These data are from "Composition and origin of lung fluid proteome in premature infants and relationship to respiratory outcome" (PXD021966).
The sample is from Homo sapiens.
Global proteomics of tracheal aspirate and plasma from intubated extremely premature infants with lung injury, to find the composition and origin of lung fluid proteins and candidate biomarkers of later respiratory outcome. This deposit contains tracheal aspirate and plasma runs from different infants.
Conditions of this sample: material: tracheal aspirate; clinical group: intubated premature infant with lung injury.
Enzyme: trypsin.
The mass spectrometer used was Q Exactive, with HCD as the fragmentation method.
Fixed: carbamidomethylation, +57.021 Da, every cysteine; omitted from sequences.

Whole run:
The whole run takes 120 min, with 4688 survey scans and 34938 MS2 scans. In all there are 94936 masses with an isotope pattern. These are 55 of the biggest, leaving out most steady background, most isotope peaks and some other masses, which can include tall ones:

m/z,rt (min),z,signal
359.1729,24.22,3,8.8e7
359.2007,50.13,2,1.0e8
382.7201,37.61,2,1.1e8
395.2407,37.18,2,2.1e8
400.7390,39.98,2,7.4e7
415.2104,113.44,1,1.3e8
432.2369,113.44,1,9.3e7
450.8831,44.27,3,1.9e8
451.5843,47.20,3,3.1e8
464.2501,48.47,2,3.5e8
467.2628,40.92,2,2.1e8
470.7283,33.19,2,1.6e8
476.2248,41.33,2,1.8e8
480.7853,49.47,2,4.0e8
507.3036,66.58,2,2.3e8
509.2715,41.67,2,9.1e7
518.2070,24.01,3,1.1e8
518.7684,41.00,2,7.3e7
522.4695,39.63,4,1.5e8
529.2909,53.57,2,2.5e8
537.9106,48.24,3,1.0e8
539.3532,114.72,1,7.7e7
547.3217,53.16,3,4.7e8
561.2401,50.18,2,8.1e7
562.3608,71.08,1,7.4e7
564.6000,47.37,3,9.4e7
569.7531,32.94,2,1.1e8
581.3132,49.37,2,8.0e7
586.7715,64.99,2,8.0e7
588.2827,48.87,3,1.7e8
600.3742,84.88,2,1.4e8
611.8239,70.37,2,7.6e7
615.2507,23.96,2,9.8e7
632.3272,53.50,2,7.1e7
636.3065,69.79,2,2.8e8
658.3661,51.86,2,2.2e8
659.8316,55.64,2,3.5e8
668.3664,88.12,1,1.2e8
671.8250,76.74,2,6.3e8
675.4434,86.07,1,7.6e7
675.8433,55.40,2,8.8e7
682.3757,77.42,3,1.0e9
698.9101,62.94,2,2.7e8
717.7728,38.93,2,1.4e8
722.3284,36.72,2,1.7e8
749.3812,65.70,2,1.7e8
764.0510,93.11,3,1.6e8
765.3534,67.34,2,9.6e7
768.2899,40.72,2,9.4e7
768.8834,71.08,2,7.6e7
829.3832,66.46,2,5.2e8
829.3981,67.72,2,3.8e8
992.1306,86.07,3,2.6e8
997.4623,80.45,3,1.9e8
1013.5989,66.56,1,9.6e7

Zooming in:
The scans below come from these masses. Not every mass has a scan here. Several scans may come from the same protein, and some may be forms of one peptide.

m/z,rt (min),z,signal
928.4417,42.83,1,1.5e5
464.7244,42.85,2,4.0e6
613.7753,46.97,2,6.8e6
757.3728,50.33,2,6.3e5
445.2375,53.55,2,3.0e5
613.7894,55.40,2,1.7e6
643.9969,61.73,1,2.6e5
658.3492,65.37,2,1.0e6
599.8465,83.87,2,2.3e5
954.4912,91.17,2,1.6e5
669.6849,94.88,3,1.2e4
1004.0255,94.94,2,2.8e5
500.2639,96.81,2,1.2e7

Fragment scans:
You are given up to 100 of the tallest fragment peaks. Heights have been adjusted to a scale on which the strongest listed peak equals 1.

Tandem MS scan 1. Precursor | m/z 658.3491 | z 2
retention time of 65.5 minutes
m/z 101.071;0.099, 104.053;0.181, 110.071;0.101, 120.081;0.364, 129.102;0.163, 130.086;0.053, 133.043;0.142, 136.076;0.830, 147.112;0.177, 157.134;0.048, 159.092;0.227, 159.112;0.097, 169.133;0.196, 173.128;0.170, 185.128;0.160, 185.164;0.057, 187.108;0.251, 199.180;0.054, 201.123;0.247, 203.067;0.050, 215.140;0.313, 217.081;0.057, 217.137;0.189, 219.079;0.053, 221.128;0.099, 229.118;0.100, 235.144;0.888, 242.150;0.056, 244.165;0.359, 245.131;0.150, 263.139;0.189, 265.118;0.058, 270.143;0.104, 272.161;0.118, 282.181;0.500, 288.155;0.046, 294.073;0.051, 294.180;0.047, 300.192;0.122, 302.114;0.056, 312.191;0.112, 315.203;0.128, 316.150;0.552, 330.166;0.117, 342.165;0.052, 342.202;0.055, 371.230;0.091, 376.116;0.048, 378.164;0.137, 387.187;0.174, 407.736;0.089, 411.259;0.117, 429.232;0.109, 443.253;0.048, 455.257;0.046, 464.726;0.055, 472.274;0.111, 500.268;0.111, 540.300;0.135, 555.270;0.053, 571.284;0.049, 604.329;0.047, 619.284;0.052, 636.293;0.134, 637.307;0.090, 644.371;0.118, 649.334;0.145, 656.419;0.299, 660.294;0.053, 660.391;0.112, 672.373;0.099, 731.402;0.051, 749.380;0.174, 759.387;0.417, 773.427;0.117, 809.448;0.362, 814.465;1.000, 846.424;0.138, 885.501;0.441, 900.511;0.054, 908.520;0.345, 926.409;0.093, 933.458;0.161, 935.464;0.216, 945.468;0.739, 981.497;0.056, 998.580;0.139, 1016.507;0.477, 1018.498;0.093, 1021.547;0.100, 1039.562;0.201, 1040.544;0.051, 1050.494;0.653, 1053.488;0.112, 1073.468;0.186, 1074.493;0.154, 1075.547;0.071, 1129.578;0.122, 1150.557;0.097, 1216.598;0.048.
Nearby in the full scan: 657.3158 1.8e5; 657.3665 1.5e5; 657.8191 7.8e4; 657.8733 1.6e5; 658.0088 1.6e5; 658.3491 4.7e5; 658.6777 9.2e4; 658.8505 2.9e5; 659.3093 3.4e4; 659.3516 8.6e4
Identified fragments:
y8 945.468
b3-H2O 282.181
y9 1016.507
y7 759.387
y2 244.165
b2 187.108
imm(W) 159.092
y1 147.112
y1-H2O 129.102
y3 315.203
b3 300.192
y10 1129.578
internal SLA 272.161
y4-NH3 411.259
internal ESL 330.166
a2 159.112
b4 371.230
y8-NH3^2 464.726
y1-NH3 130.086
Shortlist:
  VSLAWDESLAPK, probability 0.99
From: Neutrophil defensin 3 (DEFA3, P59666) (or a close relative)

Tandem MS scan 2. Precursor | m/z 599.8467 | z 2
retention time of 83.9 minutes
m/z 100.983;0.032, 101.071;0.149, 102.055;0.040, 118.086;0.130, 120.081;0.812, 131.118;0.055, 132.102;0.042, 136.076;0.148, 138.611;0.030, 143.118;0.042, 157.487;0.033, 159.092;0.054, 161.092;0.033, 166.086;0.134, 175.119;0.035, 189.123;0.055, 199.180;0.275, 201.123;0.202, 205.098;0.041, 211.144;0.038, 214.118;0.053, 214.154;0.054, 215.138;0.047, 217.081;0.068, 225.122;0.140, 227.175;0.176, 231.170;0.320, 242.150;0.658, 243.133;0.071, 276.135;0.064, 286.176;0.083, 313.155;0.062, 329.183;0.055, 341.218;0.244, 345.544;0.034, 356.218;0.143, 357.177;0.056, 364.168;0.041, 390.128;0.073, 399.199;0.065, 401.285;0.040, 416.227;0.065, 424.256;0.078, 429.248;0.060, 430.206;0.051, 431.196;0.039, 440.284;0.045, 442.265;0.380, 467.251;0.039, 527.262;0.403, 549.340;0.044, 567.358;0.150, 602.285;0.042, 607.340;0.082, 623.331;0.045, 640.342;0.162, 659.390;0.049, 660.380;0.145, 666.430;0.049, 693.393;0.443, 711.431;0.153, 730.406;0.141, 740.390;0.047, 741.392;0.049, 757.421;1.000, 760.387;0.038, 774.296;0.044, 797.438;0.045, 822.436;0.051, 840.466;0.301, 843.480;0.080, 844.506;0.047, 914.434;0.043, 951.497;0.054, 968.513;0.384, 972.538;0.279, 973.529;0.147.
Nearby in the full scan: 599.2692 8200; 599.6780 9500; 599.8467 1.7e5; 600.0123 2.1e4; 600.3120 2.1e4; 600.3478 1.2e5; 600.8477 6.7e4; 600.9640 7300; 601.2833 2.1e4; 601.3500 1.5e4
Identified fragments:
y7 757.421
imm(F) 120.081
b2 242.150
b7 693.393
internal PPGFQ 527.262
b9 968.513
b4 442.265
y2 231.170
b8 840.466
b3 341.218
internal VT 201.123
internal PPGFQL 640.342
imm(Q) 101.071
y6 660.380
b2-NH3 225.122
y1 118.086
b4-H2O 424.256
internal PPGF 399.199
internal FQ 276.135
internal QVT 329.183
b9-NH3 951.497
a2 214.154
internal PGFQ 430.206
y7-NH3 740.390
internal GF 205.098
Shortlist:
  IQVTPPGFQLV, probability 0.99
From: X-ray repair cross-complementing protein 6 (XRCC6, P12956)

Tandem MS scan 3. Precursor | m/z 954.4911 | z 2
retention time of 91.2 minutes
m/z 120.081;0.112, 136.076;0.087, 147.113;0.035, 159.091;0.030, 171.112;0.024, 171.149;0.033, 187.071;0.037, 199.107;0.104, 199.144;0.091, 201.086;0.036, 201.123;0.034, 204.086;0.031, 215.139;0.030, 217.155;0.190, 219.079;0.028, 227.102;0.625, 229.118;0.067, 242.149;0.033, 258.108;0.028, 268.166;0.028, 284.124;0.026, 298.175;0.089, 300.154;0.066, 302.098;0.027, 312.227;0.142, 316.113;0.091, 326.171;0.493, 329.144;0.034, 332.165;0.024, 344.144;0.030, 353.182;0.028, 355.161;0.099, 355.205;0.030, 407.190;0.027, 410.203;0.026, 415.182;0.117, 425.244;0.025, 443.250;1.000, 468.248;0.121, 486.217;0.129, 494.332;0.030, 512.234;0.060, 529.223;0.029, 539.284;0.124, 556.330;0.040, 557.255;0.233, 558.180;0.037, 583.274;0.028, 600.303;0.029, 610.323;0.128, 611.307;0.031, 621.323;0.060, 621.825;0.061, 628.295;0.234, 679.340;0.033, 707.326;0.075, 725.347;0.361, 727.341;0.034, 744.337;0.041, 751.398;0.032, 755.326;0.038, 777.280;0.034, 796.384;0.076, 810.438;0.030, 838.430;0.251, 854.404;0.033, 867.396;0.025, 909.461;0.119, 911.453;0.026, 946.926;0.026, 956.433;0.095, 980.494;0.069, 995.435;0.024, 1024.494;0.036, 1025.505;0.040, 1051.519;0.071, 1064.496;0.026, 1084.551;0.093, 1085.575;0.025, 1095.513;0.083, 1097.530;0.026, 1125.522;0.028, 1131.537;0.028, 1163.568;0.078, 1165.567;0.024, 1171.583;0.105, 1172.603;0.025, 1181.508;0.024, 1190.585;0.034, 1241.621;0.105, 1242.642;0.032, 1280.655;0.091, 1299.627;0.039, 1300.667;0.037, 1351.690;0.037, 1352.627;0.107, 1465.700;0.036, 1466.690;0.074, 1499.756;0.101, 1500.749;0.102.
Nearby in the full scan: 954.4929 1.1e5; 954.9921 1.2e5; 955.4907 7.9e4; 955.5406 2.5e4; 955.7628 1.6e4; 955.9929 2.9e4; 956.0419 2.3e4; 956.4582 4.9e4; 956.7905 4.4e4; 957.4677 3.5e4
Identified fragments:
y4 443.250
internal DIP 326.171
b8 725.347
b7 628.295
b6 557.255
y2 217.155
b5 486.217
internal PEQIAA 610.323
internal PEQIA 539.284
internal PEQI 468.248
b4 415.182
b14 1352.627
internal PEQ 355.161
y12 1280.655
y2-H2O 199.144
b3 316.113
b11 1095.513
b8-H2O 707.326
internal EVA 300.154
y5 556.330
b2 187.071
y13 1351.690
b15 1465.700
b9 854.404
internal VAA 242.149
internal DEV 344.144
internal AAD 258.108
y4-H2O 425.244
Shortlist:
  ADEVAAAPEQIAADIPEVV, probability 0.99
From: Neutrophil defensin 3 (DEFA3, P59666) (or a close relative)

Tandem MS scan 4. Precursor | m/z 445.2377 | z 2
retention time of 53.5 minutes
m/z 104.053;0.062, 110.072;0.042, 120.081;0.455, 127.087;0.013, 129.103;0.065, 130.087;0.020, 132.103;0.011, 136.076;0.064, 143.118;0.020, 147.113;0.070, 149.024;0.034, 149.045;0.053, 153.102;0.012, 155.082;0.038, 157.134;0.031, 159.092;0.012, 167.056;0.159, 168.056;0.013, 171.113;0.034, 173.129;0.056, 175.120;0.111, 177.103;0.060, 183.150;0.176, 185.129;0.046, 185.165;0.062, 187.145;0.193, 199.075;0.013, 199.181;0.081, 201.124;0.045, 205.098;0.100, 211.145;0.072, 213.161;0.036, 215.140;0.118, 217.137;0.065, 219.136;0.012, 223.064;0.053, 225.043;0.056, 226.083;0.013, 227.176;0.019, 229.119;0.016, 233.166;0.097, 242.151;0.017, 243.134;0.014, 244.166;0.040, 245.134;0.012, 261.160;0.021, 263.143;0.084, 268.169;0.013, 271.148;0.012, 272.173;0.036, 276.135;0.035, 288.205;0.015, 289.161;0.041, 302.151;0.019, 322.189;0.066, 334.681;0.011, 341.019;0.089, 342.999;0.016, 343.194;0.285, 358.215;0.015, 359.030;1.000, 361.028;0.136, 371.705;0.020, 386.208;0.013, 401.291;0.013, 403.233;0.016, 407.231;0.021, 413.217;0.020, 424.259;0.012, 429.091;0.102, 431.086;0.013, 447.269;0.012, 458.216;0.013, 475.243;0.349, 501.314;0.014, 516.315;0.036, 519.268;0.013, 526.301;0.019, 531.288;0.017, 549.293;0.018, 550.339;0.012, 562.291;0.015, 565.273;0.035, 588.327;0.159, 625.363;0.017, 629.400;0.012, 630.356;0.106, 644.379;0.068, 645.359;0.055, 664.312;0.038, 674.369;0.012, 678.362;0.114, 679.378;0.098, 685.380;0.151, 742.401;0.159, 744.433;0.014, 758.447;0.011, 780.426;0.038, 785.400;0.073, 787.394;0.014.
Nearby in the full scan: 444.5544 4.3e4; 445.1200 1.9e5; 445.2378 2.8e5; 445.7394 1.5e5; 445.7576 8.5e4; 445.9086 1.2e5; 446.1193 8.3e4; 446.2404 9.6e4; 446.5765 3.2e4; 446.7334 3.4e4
Identified fragments:
imm(F) 120.081
y3 475.243
y5^2 343.194
y4 588.327
y6 742.401
y5 685.380
y1 175.120
b2 205.098
a2 177.103
y2 289.161
y6^2 371.705
b3 302.151
y3-NH3 458.216
internal GPI 268.169
imm(W) 159.092
y5-NH3^2 334.681
Shortlist:
  FGPIWNR, probability 0.99
From: Glucose-6-phosphate 1-dehydrogenase (G6PD, P11413)

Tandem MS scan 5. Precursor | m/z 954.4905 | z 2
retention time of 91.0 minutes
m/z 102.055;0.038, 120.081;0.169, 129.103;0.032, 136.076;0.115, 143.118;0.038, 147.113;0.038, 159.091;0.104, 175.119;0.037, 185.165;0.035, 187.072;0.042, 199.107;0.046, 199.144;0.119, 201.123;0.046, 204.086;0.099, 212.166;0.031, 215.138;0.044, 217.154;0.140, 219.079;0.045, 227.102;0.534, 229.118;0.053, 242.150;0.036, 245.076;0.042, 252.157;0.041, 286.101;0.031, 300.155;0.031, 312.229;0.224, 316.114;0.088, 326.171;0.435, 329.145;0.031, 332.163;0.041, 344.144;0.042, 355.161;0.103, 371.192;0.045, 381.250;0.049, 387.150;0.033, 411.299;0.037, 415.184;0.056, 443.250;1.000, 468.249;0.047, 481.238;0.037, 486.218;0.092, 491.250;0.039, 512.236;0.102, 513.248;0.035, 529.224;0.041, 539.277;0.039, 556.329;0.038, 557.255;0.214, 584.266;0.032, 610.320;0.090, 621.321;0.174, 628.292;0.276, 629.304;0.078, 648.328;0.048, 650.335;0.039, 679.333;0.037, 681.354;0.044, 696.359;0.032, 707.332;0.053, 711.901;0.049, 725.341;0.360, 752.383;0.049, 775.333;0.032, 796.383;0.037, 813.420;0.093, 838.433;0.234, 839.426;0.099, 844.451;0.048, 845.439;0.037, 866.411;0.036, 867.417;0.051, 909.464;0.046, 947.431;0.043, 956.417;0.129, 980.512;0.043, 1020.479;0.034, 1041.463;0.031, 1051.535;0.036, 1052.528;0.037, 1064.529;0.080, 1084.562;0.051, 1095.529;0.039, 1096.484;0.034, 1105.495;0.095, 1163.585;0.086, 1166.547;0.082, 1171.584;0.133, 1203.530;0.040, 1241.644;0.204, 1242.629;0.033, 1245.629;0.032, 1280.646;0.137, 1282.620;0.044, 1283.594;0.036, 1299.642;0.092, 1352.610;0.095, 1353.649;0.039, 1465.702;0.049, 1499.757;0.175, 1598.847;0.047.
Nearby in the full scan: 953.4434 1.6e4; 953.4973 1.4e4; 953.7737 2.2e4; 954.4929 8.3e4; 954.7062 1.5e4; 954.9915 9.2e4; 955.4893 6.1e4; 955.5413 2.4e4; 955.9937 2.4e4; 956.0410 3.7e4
Same precursor as scan 3 and at about the same time. Shared peaks include that scan's b7, b8, b11, b14, b15, y2, y4 and y5.
Identified fragments:
y4 443.250
internal DIP 326.171
b8 725.341
b7 628.292
b6 557.255
y2 217.154
y2-H2O 199.144
internal PEQ 355.161
b14 1352.610
y8 813.420
b5 486.218
internal PEQIAA 610.320
b3 316.114
b12 1166.547
b4 415.184
b8-H2O 707.332
b15 1465.702
internal EQI 371.192
b2 187.072
internal DEV 344.144
b11 1095.529
internal PEQIA 539.277
y5 556.329
imm(E) 102.055
internal VAA 242.150
internal EVA 300.155
Shortlist:
  ADEVAAAPEQIAADIPEVV, probability 0.99
From: Neutrophil defensin 3 (DEFA3, P59666) (or a close relative)

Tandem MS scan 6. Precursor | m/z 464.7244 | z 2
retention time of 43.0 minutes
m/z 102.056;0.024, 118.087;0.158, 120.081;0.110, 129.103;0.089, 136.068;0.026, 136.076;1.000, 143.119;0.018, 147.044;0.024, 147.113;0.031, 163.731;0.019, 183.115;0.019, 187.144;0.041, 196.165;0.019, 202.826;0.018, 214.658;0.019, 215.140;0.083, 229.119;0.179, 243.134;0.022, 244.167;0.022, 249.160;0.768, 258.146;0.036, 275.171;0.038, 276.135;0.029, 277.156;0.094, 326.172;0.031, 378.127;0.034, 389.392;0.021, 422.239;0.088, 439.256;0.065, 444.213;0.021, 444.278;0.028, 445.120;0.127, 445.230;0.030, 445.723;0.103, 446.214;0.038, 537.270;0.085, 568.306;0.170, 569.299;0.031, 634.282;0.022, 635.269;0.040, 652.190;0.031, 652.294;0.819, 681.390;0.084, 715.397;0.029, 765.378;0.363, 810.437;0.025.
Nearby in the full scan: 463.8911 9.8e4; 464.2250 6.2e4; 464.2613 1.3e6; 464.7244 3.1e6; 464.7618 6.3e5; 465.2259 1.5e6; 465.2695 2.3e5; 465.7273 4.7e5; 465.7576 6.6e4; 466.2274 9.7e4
Identified fragments:
imm(Y) 136.076
y5 652.294
a2 249.160
y6 765.378
internal LD 229.119
imm(F) 120.081
b2 277.156
y1-H2O 129.103
y3 422.239
y4 537.270
y5-NH3 635.269
y2 275.171
y2-NH3 258.146
internal DDF 378.127
y1 147.113
internal FQ 276.135
y5-H2O 634.282
Shortlist:
  YLDDFQK, probability 0.99
From: Apolipoprotein A-I (APOA1, P02647)

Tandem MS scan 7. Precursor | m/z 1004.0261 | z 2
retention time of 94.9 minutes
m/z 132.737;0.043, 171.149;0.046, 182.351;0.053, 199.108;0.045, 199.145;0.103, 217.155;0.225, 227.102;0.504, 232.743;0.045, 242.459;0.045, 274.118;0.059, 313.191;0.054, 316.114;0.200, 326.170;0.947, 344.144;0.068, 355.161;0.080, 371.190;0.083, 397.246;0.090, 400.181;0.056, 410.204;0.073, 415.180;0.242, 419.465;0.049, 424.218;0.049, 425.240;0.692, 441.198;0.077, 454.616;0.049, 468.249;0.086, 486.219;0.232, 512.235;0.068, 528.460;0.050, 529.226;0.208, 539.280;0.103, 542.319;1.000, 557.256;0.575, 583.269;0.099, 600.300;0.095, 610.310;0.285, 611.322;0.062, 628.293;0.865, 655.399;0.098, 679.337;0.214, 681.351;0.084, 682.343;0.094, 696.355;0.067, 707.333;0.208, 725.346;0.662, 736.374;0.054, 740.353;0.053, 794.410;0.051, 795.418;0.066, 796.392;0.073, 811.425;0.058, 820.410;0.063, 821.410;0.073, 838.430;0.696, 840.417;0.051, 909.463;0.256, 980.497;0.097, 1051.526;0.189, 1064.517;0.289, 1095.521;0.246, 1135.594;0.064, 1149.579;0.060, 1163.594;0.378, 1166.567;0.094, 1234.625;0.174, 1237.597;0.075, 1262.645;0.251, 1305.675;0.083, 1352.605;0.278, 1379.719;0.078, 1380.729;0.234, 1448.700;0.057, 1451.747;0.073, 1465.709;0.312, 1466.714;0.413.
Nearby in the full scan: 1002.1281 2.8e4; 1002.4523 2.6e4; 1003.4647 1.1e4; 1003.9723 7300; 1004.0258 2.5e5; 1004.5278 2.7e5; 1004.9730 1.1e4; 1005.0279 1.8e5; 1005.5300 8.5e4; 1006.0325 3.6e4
Against scan 3, this peptide measures about 99.07 Da heavier. Recurring here: that scan's b4, b5, b6, b7, b8, b11, b15 and y2. Moved by the same mass: scan 3's y4 to 542.319 (y5 here), y5 to 655.399 (y6 here).
Identified fragments:
y5 542.319
internal DIP 326.170
b7 628.293
internal PEVV 425.240
b8 725.346
b6 557.256
b15+i 1466.714
b15 1465.709
b11 1095.521
b4 415.180
b5 486.219
y2 217.155
b8-H2O 707.333
b3 316.114
y2-H2O 199.145
internal PEQIA 539.280
y6 655.399
a7 600.300
b12 1166.567
internal EQI 371.190
internal PEQ 355.161
b13 1237.597
internal DEV 344.144
b15-NH3 1448.700
Shortlist:
  ADEVAAAPEQIAADIPEVVV, probability 0.90
From: Neutrophil defensin 3 (DEFA3, P59666) (or a close relative)

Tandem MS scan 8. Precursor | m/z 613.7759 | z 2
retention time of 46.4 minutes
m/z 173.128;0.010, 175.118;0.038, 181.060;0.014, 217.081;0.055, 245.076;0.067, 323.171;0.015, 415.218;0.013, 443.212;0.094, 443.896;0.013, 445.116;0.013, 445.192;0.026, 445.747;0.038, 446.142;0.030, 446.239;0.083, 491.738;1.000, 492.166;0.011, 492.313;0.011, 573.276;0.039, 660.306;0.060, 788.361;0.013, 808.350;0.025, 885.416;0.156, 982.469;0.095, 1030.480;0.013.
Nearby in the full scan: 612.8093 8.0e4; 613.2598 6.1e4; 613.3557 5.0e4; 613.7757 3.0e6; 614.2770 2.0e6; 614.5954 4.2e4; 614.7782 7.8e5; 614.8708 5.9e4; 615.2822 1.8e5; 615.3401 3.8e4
Identified fragments:
y8^2 491.738
y7 885.416
y8 982.469
y7^2 443.212
b2 245.076
y5 660.306
a2 217.081
y4 573.276
y1 175.118
internal PPQ 323.171
y6 788.361
Shortlist:
  DEPPQSPWDR, probability 0.99
From: Apolipoprotein A-I (APOA1, P02647)

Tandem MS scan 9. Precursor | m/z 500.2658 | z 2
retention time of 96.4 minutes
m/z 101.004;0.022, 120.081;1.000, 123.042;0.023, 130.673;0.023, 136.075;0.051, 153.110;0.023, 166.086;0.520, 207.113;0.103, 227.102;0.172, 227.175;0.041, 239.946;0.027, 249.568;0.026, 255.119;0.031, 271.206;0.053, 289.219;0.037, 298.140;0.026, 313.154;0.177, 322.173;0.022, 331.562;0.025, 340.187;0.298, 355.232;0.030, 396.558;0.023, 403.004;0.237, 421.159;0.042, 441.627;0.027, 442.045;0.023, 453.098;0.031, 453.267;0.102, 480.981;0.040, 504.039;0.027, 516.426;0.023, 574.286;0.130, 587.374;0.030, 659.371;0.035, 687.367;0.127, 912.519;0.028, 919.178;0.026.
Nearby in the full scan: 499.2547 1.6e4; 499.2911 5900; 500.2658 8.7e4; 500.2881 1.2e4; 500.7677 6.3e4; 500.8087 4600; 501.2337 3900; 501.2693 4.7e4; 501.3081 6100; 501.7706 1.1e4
Identified fragments:
imm(F) 120.081
y1 166.086
y2 313.154
b6 687.367
b2 227.175
Shortlist:
  ILLMDTFF, probability 0.25
  something else, probability 0.75
From: Protein transport protein Sec23A (SEC23A, Q15436) (or a close relative), if the peptide is right

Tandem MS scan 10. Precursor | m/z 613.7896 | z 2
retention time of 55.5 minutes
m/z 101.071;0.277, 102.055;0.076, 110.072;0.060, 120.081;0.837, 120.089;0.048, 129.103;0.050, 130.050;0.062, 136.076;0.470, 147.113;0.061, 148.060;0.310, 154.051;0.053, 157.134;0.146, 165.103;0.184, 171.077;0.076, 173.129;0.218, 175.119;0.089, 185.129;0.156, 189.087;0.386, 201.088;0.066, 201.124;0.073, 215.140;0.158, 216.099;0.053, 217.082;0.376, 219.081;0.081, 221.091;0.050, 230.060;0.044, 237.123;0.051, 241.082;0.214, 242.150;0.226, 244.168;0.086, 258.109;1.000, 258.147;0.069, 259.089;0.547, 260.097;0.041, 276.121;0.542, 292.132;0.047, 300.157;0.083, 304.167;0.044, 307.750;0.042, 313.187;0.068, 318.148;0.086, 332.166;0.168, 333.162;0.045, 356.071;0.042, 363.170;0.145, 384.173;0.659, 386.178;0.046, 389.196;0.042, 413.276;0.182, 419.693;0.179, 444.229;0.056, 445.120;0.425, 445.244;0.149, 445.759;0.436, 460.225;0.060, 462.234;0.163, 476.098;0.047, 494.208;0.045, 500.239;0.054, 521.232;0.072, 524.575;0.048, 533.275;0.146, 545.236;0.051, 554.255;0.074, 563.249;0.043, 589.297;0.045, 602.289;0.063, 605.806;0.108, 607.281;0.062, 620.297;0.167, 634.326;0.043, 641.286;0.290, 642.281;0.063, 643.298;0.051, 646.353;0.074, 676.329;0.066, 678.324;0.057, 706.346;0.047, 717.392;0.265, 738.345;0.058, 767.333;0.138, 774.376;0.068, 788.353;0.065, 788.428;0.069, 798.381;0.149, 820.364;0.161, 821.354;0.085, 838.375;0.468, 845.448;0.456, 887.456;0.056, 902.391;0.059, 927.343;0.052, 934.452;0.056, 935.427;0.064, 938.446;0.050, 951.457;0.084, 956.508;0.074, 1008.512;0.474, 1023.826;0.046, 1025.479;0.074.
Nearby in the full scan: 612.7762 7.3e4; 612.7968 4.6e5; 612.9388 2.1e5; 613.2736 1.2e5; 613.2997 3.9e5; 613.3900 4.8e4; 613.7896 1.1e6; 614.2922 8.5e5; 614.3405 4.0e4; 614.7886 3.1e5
Identified fragments:
y2-H2O 258.109
y2-NH3 259.089
y2 276.121
imm(Y) 136.076
b7 838.375
y1 148.060
imm(Q) 101.071
b7^2 419.693
internal MSI 332.166
b5 620.297
b7-H2O 820.364
b7-NH3 821.354
b8 951.457
imm(E) 102.055
b5-H2O 602.289
y5 607.281
y1-H2O 130.050
internal MSIQ 460.225
b8-NH3 934.452
y3 389.196
Shortlist:
  YVNKDMSIQE, probability 0.40
  something else, probability 0.60
From: Periplakin (PPL, O60437), if the peptide is right

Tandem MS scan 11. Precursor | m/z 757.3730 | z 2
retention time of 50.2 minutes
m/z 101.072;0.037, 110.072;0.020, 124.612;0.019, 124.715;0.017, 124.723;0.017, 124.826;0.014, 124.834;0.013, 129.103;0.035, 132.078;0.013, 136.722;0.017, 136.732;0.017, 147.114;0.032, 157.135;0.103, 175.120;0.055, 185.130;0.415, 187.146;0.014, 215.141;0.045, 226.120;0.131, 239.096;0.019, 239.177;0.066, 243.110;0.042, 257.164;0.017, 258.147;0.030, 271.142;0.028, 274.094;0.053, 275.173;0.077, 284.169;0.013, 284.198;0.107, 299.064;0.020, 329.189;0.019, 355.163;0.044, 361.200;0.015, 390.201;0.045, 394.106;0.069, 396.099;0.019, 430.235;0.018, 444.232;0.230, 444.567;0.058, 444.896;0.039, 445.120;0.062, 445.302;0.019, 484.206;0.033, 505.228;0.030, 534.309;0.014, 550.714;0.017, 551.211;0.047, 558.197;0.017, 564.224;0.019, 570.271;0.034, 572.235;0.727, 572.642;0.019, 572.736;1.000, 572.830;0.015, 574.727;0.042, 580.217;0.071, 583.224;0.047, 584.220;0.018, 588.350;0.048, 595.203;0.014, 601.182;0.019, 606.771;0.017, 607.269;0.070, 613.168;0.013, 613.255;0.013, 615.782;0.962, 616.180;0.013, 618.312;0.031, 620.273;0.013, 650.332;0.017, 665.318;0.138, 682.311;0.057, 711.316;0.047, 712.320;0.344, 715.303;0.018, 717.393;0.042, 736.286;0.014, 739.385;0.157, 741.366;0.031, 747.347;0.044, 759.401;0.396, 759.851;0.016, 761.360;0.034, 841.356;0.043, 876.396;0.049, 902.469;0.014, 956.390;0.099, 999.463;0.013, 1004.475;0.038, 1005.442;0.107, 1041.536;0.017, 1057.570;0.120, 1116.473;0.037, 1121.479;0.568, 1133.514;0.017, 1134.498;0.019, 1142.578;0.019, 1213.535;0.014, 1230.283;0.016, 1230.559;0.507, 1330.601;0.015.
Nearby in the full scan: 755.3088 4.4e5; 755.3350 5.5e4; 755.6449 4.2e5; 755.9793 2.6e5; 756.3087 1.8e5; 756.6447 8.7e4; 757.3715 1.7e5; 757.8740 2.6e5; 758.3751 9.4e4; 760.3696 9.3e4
Identified fragments:
y10^2 615.782
y10 1230.559
b2 185.130
y11^2 665.318
y8 1005.442
b3 284.198
a2 157.135
y2 275.173
y10-NH3^2 607.269
y7 876.396
y3 390.201
internal PQE 355.163
y9-NH3 1116.473
imm(Q) 101.072
y1-H2O 129.103
internal PQEE 484.206
y1 147.114
y5 618.312
y2-NH3 258.147
y4 505.228
y9 1133.514
y2-H2O 257.164
y10-H2O^2 606.771
y10-NH3 1213.535
Shortlist:
  ALVPQEEELDDQK, probability 0.99
From: X-ray repair cross-complementing protein 6 (XRCC6, P12956)

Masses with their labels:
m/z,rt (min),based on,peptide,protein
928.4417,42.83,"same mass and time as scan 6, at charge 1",YLDDFQK,APOA1
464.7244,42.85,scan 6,YLDDFQK,APOA1
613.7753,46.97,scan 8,DEPPQSPWDR,APOA1
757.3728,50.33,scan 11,ALVPQEEELDDQK,XRCC6
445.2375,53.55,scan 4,FGPIWNR,G6PD
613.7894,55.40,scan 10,YVNKDMSIQE (only a guess),"PPL, if the peptide is right"
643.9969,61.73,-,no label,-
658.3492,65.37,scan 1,VSLAWDESLAPK,DEFA3 (or a close relative)
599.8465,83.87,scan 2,IQVTPPGFQLV,XRCC6
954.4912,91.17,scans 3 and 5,ADEVAAAPEQIAADIPEVV,DEFA3 (or a close relative)
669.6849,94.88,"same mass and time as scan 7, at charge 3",ADEVAAAPEQIAADIPEVVV,DEFA3 (or a close relative)
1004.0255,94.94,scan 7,ADEVAAAPEQIAADIPEVVV,DEFA3 (or a close relative)
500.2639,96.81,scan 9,ILLMDTFF (only a guess),"SEC23A (or a close relative), if the peptide is right"

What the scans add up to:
- Scans 1, 3, 5 and 7: 3 peptides of Neutrophil defensin 3 (DEFA3, P59666). These scans cover residues 26-56 of its 94 residues. Each could also come from a close relative.
- Scans 2 and 11: 2 peptides of X-ray repair cross-complementing protein 6 (XRCC6, P12956). These scans cover residues 412-435 of its 609 residues.
- Scans 6 and 8: 2 peptides of Apolipoprotein A-I (APOA1, P02647). These scans cover residues 25-34 and 124-130 of its 267 residues.